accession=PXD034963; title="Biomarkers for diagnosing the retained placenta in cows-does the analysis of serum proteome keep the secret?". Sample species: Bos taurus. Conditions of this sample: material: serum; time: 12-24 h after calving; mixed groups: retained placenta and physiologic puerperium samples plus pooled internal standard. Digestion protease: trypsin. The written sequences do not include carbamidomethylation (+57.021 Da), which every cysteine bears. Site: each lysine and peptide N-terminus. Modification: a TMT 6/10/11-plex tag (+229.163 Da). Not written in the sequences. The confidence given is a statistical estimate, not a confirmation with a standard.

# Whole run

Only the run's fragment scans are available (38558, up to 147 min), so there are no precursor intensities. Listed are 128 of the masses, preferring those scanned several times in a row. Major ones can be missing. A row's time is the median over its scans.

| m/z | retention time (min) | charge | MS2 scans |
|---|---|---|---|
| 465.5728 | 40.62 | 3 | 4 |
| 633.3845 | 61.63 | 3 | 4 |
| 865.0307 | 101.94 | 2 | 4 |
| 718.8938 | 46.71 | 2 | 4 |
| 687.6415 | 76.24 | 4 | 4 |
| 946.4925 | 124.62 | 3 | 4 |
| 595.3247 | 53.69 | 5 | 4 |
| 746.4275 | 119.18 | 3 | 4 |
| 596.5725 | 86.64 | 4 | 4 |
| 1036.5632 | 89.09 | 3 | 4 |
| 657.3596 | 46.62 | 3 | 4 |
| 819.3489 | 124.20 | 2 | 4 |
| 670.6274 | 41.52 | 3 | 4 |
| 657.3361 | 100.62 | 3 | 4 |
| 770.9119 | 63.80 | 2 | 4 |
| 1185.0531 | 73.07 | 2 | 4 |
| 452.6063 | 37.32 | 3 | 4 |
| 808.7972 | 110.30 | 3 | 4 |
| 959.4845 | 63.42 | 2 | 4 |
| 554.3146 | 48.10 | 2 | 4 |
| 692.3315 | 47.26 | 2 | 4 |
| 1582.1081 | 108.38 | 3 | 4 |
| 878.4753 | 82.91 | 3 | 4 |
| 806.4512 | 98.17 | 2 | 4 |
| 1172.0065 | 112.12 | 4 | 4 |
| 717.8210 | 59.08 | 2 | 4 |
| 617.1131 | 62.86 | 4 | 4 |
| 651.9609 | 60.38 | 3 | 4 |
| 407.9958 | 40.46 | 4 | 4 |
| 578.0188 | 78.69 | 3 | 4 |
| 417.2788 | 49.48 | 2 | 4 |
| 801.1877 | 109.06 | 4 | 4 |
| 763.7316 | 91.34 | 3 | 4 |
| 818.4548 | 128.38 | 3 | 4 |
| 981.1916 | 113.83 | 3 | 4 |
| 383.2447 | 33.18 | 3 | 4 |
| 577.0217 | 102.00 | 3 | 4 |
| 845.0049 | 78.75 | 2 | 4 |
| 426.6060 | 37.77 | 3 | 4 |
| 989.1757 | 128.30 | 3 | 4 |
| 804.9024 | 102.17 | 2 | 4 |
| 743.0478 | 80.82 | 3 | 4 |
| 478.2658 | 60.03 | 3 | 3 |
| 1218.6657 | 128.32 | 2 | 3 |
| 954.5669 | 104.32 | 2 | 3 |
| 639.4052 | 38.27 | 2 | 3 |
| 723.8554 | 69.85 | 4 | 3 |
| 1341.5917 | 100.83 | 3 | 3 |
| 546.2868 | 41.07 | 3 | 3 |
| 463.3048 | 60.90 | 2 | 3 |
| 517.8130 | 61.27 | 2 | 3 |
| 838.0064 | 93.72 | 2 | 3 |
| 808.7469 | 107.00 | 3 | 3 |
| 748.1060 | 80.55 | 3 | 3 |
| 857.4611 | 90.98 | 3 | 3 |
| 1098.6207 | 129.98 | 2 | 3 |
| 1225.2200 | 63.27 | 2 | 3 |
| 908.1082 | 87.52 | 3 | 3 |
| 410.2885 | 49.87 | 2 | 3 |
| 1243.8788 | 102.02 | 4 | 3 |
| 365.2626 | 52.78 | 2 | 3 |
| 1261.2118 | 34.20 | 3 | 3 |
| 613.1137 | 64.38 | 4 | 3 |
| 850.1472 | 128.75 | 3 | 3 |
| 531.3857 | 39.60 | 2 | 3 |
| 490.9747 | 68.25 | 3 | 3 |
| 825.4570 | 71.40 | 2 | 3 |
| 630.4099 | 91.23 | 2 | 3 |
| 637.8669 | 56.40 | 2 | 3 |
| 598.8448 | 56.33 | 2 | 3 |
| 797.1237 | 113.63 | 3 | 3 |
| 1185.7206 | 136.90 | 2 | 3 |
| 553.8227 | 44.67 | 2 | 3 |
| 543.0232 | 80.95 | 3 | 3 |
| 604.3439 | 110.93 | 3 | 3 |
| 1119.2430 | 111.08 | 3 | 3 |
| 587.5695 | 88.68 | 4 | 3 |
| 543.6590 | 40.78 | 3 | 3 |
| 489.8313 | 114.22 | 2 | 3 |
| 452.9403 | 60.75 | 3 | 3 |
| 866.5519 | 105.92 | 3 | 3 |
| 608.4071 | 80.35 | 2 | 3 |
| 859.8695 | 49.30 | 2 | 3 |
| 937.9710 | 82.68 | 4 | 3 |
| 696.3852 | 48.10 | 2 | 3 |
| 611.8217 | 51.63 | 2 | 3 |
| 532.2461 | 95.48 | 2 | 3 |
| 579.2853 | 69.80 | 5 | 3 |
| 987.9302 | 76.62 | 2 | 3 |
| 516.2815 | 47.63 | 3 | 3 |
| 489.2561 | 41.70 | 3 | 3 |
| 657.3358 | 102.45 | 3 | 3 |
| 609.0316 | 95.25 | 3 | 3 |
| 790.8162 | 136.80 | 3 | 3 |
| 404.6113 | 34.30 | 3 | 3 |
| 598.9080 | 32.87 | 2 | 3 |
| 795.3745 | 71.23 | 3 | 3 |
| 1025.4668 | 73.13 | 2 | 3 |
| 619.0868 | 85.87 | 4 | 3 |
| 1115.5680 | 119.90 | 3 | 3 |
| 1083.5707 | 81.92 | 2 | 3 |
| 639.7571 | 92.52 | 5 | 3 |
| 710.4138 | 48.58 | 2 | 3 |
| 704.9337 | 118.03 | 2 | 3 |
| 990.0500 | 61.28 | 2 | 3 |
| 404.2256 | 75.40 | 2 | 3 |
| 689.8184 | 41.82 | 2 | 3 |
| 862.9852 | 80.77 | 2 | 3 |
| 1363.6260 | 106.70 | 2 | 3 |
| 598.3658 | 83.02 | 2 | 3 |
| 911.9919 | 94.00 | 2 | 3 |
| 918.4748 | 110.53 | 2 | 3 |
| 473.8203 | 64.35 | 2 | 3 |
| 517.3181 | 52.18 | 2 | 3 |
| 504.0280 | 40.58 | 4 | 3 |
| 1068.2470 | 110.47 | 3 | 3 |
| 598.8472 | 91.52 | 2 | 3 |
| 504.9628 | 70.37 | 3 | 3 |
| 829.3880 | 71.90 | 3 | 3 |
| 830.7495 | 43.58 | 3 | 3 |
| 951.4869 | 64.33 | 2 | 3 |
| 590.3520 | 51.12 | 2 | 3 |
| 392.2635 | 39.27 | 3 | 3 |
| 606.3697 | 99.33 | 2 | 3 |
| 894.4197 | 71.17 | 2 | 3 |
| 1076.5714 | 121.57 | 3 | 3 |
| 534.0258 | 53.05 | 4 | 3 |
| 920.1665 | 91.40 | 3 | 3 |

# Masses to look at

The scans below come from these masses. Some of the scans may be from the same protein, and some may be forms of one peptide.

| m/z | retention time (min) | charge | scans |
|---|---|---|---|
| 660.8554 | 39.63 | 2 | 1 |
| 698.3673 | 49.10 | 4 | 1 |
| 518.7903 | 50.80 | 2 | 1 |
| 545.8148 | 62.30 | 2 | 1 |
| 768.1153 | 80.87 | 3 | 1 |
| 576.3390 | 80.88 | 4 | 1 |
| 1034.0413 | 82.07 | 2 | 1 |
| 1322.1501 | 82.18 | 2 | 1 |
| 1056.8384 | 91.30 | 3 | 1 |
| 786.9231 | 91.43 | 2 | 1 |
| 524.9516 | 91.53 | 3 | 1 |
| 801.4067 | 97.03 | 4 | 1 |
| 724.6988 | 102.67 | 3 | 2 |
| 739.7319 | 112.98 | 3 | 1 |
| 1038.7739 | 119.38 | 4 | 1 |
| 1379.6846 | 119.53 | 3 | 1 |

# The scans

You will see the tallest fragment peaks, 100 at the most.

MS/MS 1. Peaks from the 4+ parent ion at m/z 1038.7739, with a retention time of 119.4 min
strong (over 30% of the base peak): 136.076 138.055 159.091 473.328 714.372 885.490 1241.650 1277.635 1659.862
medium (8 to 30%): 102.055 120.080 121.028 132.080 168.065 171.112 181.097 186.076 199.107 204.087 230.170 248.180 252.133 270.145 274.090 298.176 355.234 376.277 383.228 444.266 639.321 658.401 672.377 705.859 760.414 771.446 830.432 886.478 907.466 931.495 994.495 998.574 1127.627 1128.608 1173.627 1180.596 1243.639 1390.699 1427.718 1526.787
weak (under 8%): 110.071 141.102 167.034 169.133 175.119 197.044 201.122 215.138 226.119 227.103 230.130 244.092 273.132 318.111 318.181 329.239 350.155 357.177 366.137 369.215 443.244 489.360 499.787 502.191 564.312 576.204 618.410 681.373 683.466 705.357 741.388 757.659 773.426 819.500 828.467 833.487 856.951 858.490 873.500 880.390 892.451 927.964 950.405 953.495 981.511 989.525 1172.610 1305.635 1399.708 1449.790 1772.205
Suggested sequence: VDLDVGGLENWVWAEDM(+15.99)AFVPTAIPWSPEHQIQR via the M+1 peak
Confidence: strong, 85%
Could also be: VDLDVGGLENWVW(+15.99)AEDMAFVPTAIPWSPEHQIQR via the M+1 peak [very weak, 10%]
The fragments leave the site open.
From: Primary amine oxidase, liver isozyme (Q29437)
Fragment ions, taking the likeliest candidate: 175.119: y1, 681.373: y5, 907.466: y7, 994.495: y8, 1180.596: y9, 1277.635: y10, 639.321: y10++, 1390.699: y11, 1659.862: y14, 830.432: y14++, 953.495: y16++, 329.239: b1, 444.266: b2, 672.377: b4, 771.446: b5, 828.467: b6, 885.490: b7, 998.574: b8, 1127.627: b9, 1241.650: b10, 1427.718: b11, 1526.787: b12, 171.112: int. GL, 181.097: int. PT-H2O, 199.107: int. PT, 227.103: int. PE, 244.092: int. EN, 252.133: int. PTA-H2O, 270.145: int. PTA, 298.176: int. VPT, 318.181: int. AFV, 357.177: int. LEN, 369.215: int. VPTA, 383.228: int. PTAI, 502.191: int. WAED, 102.055: immonium E, 110.071: immonium H, 120.080: immonium F, 159.091: immonium W, 230.170: whole tag

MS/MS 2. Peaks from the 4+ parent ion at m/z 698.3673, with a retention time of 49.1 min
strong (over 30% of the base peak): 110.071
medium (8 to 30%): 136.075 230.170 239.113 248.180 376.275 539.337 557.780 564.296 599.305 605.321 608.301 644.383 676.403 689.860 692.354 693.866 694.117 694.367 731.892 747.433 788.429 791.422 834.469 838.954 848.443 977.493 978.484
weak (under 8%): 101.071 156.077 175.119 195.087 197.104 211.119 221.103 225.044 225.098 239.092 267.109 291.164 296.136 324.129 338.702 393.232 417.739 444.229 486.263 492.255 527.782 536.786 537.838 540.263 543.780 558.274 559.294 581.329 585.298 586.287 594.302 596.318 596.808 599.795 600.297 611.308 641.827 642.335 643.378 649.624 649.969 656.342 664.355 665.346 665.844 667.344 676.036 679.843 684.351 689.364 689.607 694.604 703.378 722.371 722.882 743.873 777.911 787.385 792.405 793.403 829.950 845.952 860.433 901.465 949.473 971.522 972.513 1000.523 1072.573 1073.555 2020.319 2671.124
Suggested sequence: YGNQVGEHTLGPVHTHSAHYK
Confidence: very strong, 99%
From: Primary amine oxidase, liver isozyme (Q29437)
Fragment ions: 376.275: y1, 539.337: y2, 676.403: y3, 338.702: y3++, 747.433: y4, 834.469: y5, 417.739: y5++, 971.522: y6, 486.263: y6++, 1072.573: y7, 536.786: y7++, 605.321: y8++, 703.378: y10++, 731.892: y11++, 788.429: y12++, 838.954: y13++, 1000.523: y16++, 667.344: y16+++, 393.232: b1, 564.296: b3, 692.354: b4, 791.422: b5, 848.443: b6, 977.493: b7, 557.780: b8++, 608.301: b9++, 527.782: y7-H2O++, 596.318: y8-H2O++, 596.808: y8-NH3++, 694.367: y10-H2O++, 722.882: y11-H2O++, 829.950: y13-H2O++, 599.795: b9-NH3++, 684.351: b11-H2O++, 901.465: b15-H2O++, 664.355: a4, 693.866: parent-H2O++++, 694.117: parent-NH3++++, 197.104: int. HS-CO, 211.119: int. HT-CO, 221.103: int. HT-H2O, 225.098: int. HS, 239.113: int. HT, 267.109: int. EH, 296.136: int. HSA, 324.129: int. GEH, 101.071: immonium Q, 110.071: immonium H, 136.075: immonium Y, 230.170: whole tag

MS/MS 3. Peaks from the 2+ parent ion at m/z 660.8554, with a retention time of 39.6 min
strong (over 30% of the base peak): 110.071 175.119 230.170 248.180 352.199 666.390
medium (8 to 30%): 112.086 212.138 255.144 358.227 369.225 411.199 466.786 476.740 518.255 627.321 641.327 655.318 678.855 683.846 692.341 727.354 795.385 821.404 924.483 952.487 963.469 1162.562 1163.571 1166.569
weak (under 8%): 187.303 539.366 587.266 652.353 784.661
Suggested sequence: QCHPSLPPR
Confidence: strong, 95%
From: Primary amine oxidase, liver isozyme (Q29437)
Fragment ions: 175.119: y1, 369.225: y3, 666.390: y6, 963.469: y8, 358.227: b1, 518.255: b2, 655.318: b3, 952.487: b6, 476.740: b6++, 255.144: y2-NH3, 352.199: y3-NH3, 821.404: b5-H2O, 411.199: b5-H2O++, 627.321: a3, 924.483: a6, 652.353: parent-NH3++, 110.071: immonium H, 112.086: immonium R-NH3, 230.170: whole tag

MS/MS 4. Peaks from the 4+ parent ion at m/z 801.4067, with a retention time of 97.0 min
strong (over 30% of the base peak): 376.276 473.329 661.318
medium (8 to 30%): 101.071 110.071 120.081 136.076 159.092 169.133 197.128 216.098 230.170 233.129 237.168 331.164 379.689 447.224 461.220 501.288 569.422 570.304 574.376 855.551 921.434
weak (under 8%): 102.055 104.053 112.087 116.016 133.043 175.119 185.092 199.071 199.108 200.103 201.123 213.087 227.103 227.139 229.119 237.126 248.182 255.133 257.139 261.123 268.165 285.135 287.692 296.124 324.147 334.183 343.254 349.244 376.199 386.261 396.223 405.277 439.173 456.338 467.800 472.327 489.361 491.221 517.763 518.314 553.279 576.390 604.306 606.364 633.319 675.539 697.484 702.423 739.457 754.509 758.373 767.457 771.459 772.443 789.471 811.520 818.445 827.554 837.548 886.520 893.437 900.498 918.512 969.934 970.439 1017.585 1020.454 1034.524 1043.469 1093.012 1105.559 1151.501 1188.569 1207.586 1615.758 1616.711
Suggested sequence: GVDCPYLATYMDWHFVVESQTPK via the M+1 peak
Confidence: strong, 90%
From: Primary amine oxidase, liver isozyme (Q29437)
Fragment ions: 376.276: y1, 473.329: y2, 237.168: y2++, 574.376: y3, 287.692: y3++, 789.471: y5, 918.512: y6, 1017.585: y7, 386.261: b2, 501.288: b3, 661.318: b4, 758.373: b5, 921.434: b6, 1034.524: b7, 1105.559: b8, 969.934: b14++, 1043.469: b15++, 1093.012: b16++, 771.459: y5-H2O, 772.443: y5-NH3, 900.498: y6-H2O, 893.437: a6, 199.108: int. TP, 201.123: int. VE-CO, 216.098: int. SQ, 229.119: int. VE, 233.129: int. PY-CO, 257.139: int. HF-CO, 261.123: int. PY, 285.135: int. HF, 324.147: int. WH, 439.173: int. DWH, 101.071: immonium Q, 102.055: immonium E, 104.053: immonium M, 110.071: immonium H, 120.081: immonium F, 133.043: immonium C(cam), 136.076: immonium Y, 159.092: immonium W, 230.170: whole tag, 970.439: b14++ 13C

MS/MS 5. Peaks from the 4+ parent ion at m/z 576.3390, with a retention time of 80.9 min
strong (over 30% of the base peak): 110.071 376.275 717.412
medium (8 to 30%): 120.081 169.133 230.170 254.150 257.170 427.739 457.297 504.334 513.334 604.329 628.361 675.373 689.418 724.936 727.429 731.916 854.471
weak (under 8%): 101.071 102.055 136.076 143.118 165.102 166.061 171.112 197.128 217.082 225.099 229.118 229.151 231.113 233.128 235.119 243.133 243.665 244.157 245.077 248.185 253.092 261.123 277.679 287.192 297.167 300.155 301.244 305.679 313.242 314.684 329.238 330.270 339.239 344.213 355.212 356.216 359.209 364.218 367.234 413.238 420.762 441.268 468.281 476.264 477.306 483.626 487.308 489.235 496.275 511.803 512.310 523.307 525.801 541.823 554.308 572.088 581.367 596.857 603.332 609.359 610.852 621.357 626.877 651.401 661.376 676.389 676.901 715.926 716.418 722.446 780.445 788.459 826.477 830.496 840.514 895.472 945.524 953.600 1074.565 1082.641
Suggested sequence: GGPYLHPVGLELLVDHK
Confidence: very strong, 99%
From: Primary amine oxidase, liver isozyme (Q29437)
Fragment ions: 376.275: y1, 513.334: y2, 257.170: y2++, 628.361: y3, 314.684: y3++, 727.429: y4, 364.218: y4++, 840.514: y5, 420.762: y5++, 953.600: y6, 477.306: y6++, 1082.641: y7, 541.823: y7++, 626.877: y9++, 724.936: y11++, 483.626: y11+++, 621.357: y14+++, 287.192: b1, 344.213: b2, 441.268: b3, 604.329: b4, 717.412: b5, 854.471: b6, 427.739: b6++, 476.264: b7++, 525.801: b8++, 554.308: b9++, 610.852: b10++, 675.373: b11++, 731.916: b12++, 788.459: b13++, 305.679: y3-H2O++, 355.212: y4-H2O++, 715.926: y11-H2O++, 716.418: y11-NH3++, 689.418: a5, 826.477: a6, 143.118: int. GL-CO, 169.133: int. PV-CO, 171.112: int. GL, 197.128: int. PV, 225.099: int. DH-CO, 233.128: int. PY-CO, 235.119: int. HP, 243.133: int. LE, 253.092: int. DH, 254.150: int. PVG, 261.123: int. PY, 300.155: int. GLE, 356.216: int. LEL, 367.234: int. PVGL, 413.238: int. GLEL, 496.275: int. PVGLE, 609.359: int. PVGLEL, 102.055: immonium E, 110.071: immonium H, 136.076: immonium Y, 230.170: whole tag
Further peaks fit a co-eluting peptide: VQPYLDEFQK/3 at m/z 575.66, with 457.297: b2, 504.334: y2, 651.401: y3, 780.445: y4, 830.496: b5, 895.472: y5, 945.524: b6, 1074.565: b7

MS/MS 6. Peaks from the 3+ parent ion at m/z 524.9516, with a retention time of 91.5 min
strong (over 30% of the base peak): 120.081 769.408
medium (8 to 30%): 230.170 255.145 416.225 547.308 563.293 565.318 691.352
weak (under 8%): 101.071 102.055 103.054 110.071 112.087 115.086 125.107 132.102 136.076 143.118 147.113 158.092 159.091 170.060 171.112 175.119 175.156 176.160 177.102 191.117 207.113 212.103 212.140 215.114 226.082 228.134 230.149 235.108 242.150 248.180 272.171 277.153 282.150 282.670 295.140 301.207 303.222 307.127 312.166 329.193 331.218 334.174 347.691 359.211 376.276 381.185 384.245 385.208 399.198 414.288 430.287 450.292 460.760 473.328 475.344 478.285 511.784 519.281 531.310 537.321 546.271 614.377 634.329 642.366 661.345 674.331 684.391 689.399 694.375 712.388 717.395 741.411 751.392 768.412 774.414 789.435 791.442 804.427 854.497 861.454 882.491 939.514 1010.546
Suggested sequence: TFSFGLGAFSGPR
Confidence: very strong, 99%
From: Primary amine oxidase, liver isozyme (Q29437) (or a close relative)
Fragment ions: 175.119: y1, 272.171: y2, 329.193: y3, 416.225: y4, 563.293: y5, 282.150: y5++, 634.329: y6, 691.352: y7, 804.427: y8, 861.454: y9, 331.218: b1, 478.285: b2, 565.318: b3, 712.388: b4, 769.408: b5, 882.491: b6, 939.514: b7, 1010.546: b8, 158.092: y1-NH3, 255.145: y2-NH3, 312.166: y3-NH3, 399.198: y4-NH3, 546.271: y5-NH3, 674.331: y7-NH3, 547.308: b3-H2O, 694.375: b4-H2O, 751.392: b5-H2O, 303.222: a1, 450.292: a2, 537.321: a3, 684.391: a4, 741.411: a5, 854.497: a6, 143.118: int. GL-CO, 171.112: int. GL, 207.113: int. FS-CO, 228.134: int. GLG, 235.108: int. FS, 242.150: int. LGA, 112.087: immonium R-NH3, 120.081: immonium F, 230.170: whole tag

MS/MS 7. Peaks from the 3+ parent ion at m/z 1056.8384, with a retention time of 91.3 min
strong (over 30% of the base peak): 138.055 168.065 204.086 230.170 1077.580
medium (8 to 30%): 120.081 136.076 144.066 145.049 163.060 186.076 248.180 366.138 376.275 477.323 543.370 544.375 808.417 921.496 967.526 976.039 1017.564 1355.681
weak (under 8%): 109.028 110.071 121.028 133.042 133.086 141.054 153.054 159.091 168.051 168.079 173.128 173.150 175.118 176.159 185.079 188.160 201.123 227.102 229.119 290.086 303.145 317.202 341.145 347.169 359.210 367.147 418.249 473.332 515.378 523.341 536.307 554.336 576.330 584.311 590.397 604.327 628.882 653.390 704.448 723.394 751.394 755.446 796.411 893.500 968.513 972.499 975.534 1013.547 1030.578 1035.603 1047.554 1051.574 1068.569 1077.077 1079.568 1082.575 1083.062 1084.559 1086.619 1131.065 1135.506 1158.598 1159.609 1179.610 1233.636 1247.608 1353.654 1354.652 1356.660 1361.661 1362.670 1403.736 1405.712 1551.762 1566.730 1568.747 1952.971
Suggested sequence: STWFGIYYN(+1216.42)ITK via the M+1 peak
Confidence: strong, 90%
From: Primary amine oxidase, liver isozyme (Q29437)
Fragment ions: 376.275: y1, 477.323: y2, 590.397: y3, 704.448: y4, 1030.578: y6, 317.202: b1, 418.249: b2, 604.327: b3, 751.394: b4, 808.417: b5, 921.496: b6, 1084.559: b7, 1247.608: b8, 1361.661: b9, 1013.547: y6-NH3, 576.330: a3, 893.500: a6, 138.055: ox HexNAc fragment, 144.066: ox HexNAc fragment, 168.065: ox HexNAc-2H2O, 186.076: ox HexNAc-H2O, 204.086: ox HexNAc, 366.138: ox HexHexNAc, 976.039: Y0++, 1077.580: Y1++, 120.081: immonium F, 136.076: immonium Y, 159.091: immonium W, 230.170: whole tag, 1362.670: b9 13C

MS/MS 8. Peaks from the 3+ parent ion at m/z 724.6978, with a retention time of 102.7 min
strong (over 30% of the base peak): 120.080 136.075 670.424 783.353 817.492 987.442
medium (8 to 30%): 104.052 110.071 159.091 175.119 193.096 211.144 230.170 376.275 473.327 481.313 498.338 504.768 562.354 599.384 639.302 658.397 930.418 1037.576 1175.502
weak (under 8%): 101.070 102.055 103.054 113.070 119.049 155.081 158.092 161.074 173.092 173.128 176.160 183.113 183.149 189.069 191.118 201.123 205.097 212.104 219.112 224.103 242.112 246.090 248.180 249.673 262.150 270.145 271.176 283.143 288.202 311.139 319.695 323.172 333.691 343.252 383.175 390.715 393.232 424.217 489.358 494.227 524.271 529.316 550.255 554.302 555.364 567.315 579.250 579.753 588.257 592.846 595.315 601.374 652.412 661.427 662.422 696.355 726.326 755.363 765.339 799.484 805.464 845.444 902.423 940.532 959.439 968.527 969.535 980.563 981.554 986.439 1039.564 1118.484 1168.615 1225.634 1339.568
Suggested sequence: YMDSGFGM(+15.99)GYFATPLIR via the M+1 peak
Confidence: strong, 90%
From: Primary amine oxidase, liver isozyme (Q29437)
Fragment ions: 175.119: y1, 288.202: y2, 498.338: y4, 249.673: y4++, 599.384: y5, 670.424: y6, 817.492: y7, 980.563: y8, 1037.576: y9, 393.232: b1, 524.271: b2, 639.302: b3, 726.326: b4, 783.353: b5, 930.418: b6, 987.442: b7, 158.092: y1-NH3, 271.176: y2-NH3, 481.313: y4-NH3, 652.412: y6-H2O, 799.484: y7-H2O, 765.339: b5-H2O, 755.363: a5, 902.423: a6, 155.081: int. AT-H2O, 173.092: int. AT, 183.149: int. PL-CO, 191.118: int. FA-CO, 205.097: int. GF, 211.144: int. PL, 219.112: int. FA, 270.145: int. ATP, 283.143: int. YF-CO, 311.139: int. YF, 104.052: immonium M, 120.080: immonium F, 136.075: immonium Y, 230.170: whole tag

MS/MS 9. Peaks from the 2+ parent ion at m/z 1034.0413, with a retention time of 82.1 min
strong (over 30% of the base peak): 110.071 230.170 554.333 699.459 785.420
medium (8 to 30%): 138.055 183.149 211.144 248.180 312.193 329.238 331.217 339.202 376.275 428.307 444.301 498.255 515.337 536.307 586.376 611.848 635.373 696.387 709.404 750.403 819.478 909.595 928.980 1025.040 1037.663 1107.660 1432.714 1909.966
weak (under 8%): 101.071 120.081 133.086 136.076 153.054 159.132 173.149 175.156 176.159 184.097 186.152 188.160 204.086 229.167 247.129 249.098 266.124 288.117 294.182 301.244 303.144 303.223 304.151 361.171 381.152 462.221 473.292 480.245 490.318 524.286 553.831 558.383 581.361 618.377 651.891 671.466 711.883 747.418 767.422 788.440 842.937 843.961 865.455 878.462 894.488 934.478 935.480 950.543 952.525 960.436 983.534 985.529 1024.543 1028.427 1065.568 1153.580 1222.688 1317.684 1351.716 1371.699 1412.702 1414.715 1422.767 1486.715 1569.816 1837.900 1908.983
Suggested sequence: TLHDAFCVFEQNK
Confidence: very strong, 99%
From: Primary amine oxidase, liver isozyme (Q29437) (or a close relative)
Fragment ions: 376.275: y1, 490.318: y2, 618.377: y3, 747.418: y4, 894.488: y5, 1153.580: y7, 1371.699: y9, 1486.715: y10, 331.217: b1, 444.301: b2, 581.361: b3, 696.387: b4, 767.422: b5, 473.292: y2-NH3, 303.223: a1, 1025.040: parent-H2O++, 101.071: immonium Q, 110.071: immonium H, 120.081: immonium F, 230.170: whole tag

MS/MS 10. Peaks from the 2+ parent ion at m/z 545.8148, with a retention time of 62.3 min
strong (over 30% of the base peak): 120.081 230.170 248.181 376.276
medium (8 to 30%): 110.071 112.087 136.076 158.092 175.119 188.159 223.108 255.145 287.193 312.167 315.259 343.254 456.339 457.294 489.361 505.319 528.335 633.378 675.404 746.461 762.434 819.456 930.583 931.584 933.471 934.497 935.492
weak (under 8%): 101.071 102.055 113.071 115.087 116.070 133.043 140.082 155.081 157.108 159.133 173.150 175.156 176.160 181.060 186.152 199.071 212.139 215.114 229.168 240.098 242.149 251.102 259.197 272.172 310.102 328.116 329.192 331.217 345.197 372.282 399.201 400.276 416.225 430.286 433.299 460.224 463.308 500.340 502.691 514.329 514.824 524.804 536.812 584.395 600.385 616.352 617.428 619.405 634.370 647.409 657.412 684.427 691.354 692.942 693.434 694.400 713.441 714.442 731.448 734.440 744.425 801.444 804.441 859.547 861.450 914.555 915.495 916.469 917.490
Relative to scan 6, the neutral mass is about 482.22 Da lighter. The peaks in common include that scan's y1, y2, y3, y4, y7 and y8. Shifted by that mass: that scan's b5 to 287.193 (b1 here), b6 to 400.276 (b2 here), b7 to 457.294 (b3 here), b8 to 528.335 (b4 here).
Suggested sequence: GLGAFSGPR
Confidence: very strong, 99%
From: Primary amine oxidase, liver isozyme (Q29437) (or a close relative)
Fragment ions: 175.119: y1, 272.172: y2, 329.192: y3, 416.225: y4, 691.354: y7, 804.441: y8, 287.193: b1, 400.276: b2, 457.294: b3, 528.335: b4, 675.404: b5, 762.434: b6, 819.456: b7, 157.108: y1-H2O, 158.092: y1-NH3, 255.145: y2-NH3, 312.167: y3-NH3, 399.201: y4-NH3, 744.425: b6-H2O, 801.444: b7-H2O, 259.197: a1, 372.282: a2, 500.340: a4, 647.409: a5, 734.440: a6, 536.812: parent-H2O++, 242.149: int. LGA, 112.087: immonium R-NH3, 120.081: immonium F, 230.170: whole tag

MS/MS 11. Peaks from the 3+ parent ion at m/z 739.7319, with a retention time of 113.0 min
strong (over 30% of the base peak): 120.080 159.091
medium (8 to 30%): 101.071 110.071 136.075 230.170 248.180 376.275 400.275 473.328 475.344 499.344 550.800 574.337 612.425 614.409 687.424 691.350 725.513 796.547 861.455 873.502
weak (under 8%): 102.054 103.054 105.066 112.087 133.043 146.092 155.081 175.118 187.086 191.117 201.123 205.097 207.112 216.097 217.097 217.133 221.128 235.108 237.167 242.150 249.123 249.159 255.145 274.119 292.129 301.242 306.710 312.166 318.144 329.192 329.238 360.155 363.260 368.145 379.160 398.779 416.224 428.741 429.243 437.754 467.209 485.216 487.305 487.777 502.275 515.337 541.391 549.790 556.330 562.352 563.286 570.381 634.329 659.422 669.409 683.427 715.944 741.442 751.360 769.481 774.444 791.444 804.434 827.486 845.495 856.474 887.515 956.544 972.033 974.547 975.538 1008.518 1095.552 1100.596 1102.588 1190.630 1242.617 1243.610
Suggested sequence: VASSLWTFSFGLGAFSGPR via the M+1 peak
Confidence: very strong, 99%
From: Primary amine oxidase, liver isozyme (Q29437)
Fragment ions: 175.118: y1, 329.192: y3, 416.224: y4, 563.286: y5, 634.329: y6, 691.350: y7, 804.434: y8, 861.455: y9, 1008.518: y10, 1095.552: y11, 1242.617: y12, 329.238: b1, 400.275: b2, 487.305: b3, 574.337: b4, 687.424: b5, 873.502: b6, 974.547: b7, 255.145: y2-NH3, 312.166: y3-NH3, 556.330: b4-H2O, 669.409: b5-H2O, 956.544: b7-H2O, 1190.630: b9-H2O, 301.242: a1, 155.081: int. GP, 201.123: int. SL, 205.097: int. FG, 207.112: int. FS-CO, 217.097: int. FS-H2O, 221.128: int. TF-CO, 235.108: int. FS, 242.150: int. LGA, 249.123: int. TF, 274.119: int. SFG-H2O, 292.129: int. SFG, 112.087: immonium R-NH3, 120.080: immonium F, 159.091: immonium W, 230.170: whole tag, 1243.610: y12 13C

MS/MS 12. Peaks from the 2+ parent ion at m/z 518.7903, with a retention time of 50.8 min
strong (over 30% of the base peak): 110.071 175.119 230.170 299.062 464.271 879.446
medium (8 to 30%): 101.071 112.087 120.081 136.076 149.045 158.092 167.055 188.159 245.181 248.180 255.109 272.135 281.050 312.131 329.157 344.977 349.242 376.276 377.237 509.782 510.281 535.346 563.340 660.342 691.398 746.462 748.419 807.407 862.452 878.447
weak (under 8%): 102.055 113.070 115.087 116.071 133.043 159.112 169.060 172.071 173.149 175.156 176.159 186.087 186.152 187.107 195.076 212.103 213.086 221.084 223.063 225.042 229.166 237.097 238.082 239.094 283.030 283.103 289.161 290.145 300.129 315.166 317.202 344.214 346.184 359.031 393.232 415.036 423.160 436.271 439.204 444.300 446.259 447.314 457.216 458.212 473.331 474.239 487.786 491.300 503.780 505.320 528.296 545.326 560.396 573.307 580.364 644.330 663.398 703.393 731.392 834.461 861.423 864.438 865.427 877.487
Suggested sequence: FSVQGNR
Confidence: very strong, 99%
From: Primary amine oxidase, liver isozyme (Q29437)
Fragment ions: 175.119: y1, 289.161: y2, 346.184: y3, 474.239: y4, 573.307: y5, 660.342: y6, 377.237: b1, 464.271: b2, 563.340: b3, 691.398: b4, 748.419: b5, 862.452: b6, 158.092: y1-NH3, 272.135: y2-NH3, 329.157: y3-NH3, 457.216: y4-NH3, 446.259: b2-H2O, 545.326: b3-H2O, 731.392: b5-NH3, 349.242: a1, 436.271: a2, 535.346: a3, 663.398: a4, 834.461: a6, 509.782: parent-H2O++, 510.281: parent-NH3++, 300.129: int. QGN, 315.166: int. SVQ, 101.071: immonium Q, 112.087: immonium R-NH3, 120.081: immonium F, 230.170: whole tag

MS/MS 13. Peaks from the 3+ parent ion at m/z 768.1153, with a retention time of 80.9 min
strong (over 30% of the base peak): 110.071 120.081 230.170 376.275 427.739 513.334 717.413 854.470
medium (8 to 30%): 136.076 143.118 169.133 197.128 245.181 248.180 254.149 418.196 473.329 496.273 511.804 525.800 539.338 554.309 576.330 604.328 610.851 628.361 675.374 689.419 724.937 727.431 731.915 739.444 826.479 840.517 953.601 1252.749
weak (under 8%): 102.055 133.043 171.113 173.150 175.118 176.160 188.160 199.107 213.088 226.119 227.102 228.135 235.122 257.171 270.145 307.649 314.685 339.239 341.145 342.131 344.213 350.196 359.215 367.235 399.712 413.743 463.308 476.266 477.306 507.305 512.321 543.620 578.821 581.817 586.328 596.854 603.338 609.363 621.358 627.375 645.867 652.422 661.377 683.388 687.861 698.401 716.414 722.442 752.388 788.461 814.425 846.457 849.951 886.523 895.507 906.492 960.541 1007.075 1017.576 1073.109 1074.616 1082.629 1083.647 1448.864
Same neutral mass as scan 5, in a different charge state and at about the same time. Shared peaks include that scan's y3, y3++, y4, y5, y6, y6++, y7 and y11++.
Suggested sequence: GGPYLHPVGLELLVDHK
Confidence: very strong, 99%
From: Primary amine oxidase, liver isozyme (Q29437)
Fragment ions: 376.275: y1, 513.334: y2, 257.171: y2++, 628.361: y3, 314.685: y3++, 727.431: y4, 840.517: y5, 953.601: y6, 477.306: y6++, 1082.629: y7, 1252.749: y9, 1448.864: y11, 724.937: y11++, 344.213: b2, 604.328: b4, 717.413: b5, 854.470: b6, 427.739: b6++, 476.266: b7++, 525.800: b8++, 554.309: b9++, 610.851: b10++, 675.374: b11++, 731.915: b12++, 788.461: b13++, 895.507: b15++, 576.330: a4, 689.419: a5, 826.479: a6, 143.118: int. GL-CO, 169.133: int. PV-CO, 171.113: int. GL, 197.128: int. PV, 254.149: int. PVG, 367.235: int. PVGL, 496.273: int. PVGLE, 609.363: int. PVGLEL, 102.055: immonium E, 110.071: immonium H, 136.076: immonium Y, 230.170: whole tag

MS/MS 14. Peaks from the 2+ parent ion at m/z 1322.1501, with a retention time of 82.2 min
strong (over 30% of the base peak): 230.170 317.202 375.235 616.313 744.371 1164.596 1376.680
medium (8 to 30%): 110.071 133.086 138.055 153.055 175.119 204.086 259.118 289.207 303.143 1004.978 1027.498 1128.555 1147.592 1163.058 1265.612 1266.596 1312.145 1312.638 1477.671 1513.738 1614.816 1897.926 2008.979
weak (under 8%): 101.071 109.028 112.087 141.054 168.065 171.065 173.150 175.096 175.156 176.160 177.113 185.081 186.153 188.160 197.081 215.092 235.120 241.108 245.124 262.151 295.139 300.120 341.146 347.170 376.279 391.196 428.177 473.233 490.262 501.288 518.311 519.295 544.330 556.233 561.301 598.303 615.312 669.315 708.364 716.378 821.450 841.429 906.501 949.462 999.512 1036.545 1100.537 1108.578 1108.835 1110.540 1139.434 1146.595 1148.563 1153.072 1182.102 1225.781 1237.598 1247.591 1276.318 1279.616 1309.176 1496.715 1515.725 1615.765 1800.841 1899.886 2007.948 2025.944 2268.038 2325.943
Suggested sequence: SPSDQPWTHPDQSQLFADLSR via the M+2 peak
Confidence: very strong, 99%
From: Primary amine oxidase, liver isozyme (Q29437)
Fragment ions: 175.119: y1, 262.151: y2, 375.235: y3, 490.262: y4, 561.301: y5, 708.364: y6, 821.450: y7, 1036.545: y9, 1164.596: y10, 1279.616: y11, 1376.680: y12, 1513.738: y13, 1800.841: y15, 1897.926: y16, 949.462: y16++, 2025.944: y17, 1163.058: y20++, 317.202: b1, 501.288: b3, 616.313: b4, 744.371: b5, 841.429: b6, 1027.498: b7, 1128.555: b8, 1265.612: b9, 1477.671: b11, 245.124: y2-NH3, 473.233: y4-NH3, 1146.595: y10-H2O, 1147.592: y10-NH3, 1496.715: y13-NH3, 2007.948: y17-H2O, 2008.979: y17-NH3, 1004.978: y17-NH3++, 598.303: b4-H2O, 1110.540: b8-H2O, 1247.591: b9-H2O, 289.207: a1, 716.378: a5, 999.512: a7, 1312.145: parent-H2O++, 1312.638: parent-NH3++, 235.120: int. HP, 300.120: int. PSD, 341.146: int. DQP, 428.177: int. PSDQ, 556.233: int. PDQSQ, 669.315: int. PDQSQL, 101.071: immonium Q, 110.071: immonium H, 112.087: immonium R-NH3, 230.170: whole tag

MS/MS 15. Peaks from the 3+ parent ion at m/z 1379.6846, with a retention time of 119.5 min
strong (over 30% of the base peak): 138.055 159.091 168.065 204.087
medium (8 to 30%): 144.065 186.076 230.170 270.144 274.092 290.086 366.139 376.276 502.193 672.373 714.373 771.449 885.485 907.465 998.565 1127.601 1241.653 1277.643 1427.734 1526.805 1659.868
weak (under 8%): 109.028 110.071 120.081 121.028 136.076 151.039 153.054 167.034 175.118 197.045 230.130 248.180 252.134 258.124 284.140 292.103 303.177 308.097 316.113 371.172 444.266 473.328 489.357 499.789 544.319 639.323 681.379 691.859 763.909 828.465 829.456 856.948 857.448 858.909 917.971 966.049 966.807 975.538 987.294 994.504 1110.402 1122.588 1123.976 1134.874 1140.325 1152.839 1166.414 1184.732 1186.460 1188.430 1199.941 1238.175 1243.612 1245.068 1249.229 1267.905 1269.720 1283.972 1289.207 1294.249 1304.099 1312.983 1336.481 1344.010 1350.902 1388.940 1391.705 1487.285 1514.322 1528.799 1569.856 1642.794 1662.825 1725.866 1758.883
Suggested sequence: VDLDVGGLENWVWAEDMAFVPTAIPWSPEHQIQR via the M+2 peak
Confidence: strong, 90%
From: Primary amine oxidase, liver isozyme (Q29437)
Fragment ions: 175.118: y1, 303.177: y2, 544.319: y4, 681.379: y5, 907.465: y7, 994.504: y8, 1277.643: y10, 639.323: y10++, 1659.868: y14, 444.266: b2, 672.373: b4, 771.449: b5, 828.465: b6, 885.485: b7, 998.565: b8, 1127.601: b9, 1241.653: b10, 1427.734: b11, 1526.805: b12, 252.134: int. PTA-H2O, 270.144: int. PTA, 316.113: int. AED, 371.172: int. PWS, 502.193: int. WAED, 110.071: immonium H, 120.081: immonium F, 159.091: immonium W, 230.170: whole tag

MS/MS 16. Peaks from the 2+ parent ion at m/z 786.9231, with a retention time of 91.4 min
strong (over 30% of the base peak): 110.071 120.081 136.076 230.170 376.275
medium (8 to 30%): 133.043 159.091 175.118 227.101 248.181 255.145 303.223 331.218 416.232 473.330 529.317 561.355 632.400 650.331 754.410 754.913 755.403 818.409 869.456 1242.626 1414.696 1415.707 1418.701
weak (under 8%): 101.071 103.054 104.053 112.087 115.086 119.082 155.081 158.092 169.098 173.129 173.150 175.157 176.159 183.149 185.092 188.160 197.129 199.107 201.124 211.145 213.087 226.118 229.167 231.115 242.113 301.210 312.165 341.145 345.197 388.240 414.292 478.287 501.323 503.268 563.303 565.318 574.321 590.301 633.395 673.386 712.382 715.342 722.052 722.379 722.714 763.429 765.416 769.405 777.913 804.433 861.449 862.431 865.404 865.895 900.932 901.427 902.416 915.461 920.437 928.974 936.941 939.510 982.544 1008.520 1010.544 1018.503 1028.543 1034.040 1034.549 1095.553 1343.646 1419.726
The same neutral mass as scan 6, in a different charge state and at about the same time. Recurring here: scan 6's b3, b4, b5, b7, b8, y1, y8 and y9.
Suggested sequence: TFSFGLGAFSGPR
Confidence: very strong, 99%
From: Primary amine oxidase, liver isozyme (Q29437) (or a close relative)
Fragment ions: 175.118: y1, 804.433: y8, 861.449: y9, 1008.520: y10, 1095.553: y11, 1242.626: y12, 331.218: b1, 478.287: b2, 565.318: b3, 712.382: b4, 769.405: b5, 939.510: b7, 1010.544: b8, 158.092: y1-NH3, 255.145: y2-NH3, 312.165: y3-NH3, 303.223: a1, 777.913: parent-H2O++, 242.113: int. SGP, 112.087: immonium R-NH3, 120.081: immonium F, 230.170: whole tag

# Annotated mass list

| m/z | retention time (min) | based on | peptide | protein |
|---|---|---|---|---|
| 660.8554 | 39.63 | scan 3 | QCHPSLPPR | Primary amine oxidase, liver isozyme (Q29437) |
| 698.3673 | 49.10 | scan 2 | YGNQVGEHTLGPVHTHSAHYK | Primary amine oxidase, liver isozyme (Q29437) |
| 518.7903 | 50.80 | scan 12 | FSVQGNR | Primary amine oxidase, liver isozyme (Q29437) |
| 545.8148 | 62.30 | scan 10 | GLGAFSGPR | Primary amine oxidase, liver isozyme (Q29437) (or a close relative) |
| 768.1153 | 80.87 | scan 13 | GGPYLHPVGLELLVDHK | Primary amine oxidase, liver isozyme (Q29437) |
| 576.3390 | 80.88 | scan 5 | GGPYLHPVGLELLVDHK | Primary amine oxidase, liver isozyme (Q29437) |
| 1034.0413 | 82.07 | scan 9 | TLHDAFCVFEQNK | Primary amine oxidase, liver isozyme (Q29437) (or a close relative) |
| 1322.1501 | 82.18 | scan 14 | SPSDQPWTHPDQSQLFADLSR via the M+2 peak | Primary amine oxidase, liver isozyme (Q29437) |
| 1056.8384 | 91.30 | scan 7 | STWFGIYYN(+1216.42)ITK via the M+1 peak | Primary amine oxidase, liver isozyme (Q29437) |
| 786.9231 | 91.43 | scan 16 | TFSFGLGAFSGPR | Primary amine oxidase, liver isozyme (Q29437) (or a close relative) |
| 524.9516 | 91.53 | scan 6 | TFSFGLGAFSGPR | Primary amine oxidase, liver isozyme (Q29437) (or a close relative) |
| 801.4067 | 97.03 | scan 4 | GVDCPYLATYMDWHFVVESQTPK via the M+1 peak | Primary amine oxidase, liver isozyme (Q29437) |
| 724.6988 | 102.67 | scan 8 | YMDSGFGM(+15.99)GYFATPLIR via the M+1 peak | Primary amine oxidase, liver isozyme (Q29437) |
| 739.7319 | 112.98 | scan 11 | VASSLWTFSFGLGAFSGPR via the M+1 peak | Primary amine oxidase, liver isozyme (Q29437) |
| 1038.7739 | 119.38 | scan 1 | VDLDVGGLENWVWAEDM(+15.99)AFVPTAIPWSPEHQIQR via the M+1 peak (site uncertain) | Primary amine oxidase, liver isozyme (Q29437) |
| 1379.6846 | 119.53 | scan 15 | VDLDVGGLENWVWAEDMAFVPTAIPWSPEHQIQR via the M+2 peak | Primary amine oxidase, liver isozyme (Q29437) |

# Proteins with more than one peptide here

- Scans 1, 2, 3, 4, 5, 6, 7, 8, 9, 10, 11, 12, 13, 14, 15 and 16: 13 peptides of Primary amine oxidase, liver isozyme (Q29437). These scans cover residues 31-39, 44-64, 223-251, 322-347, 383-435 and 506-560 of its 762 residues. 3 of the peptides could also come from a close relative.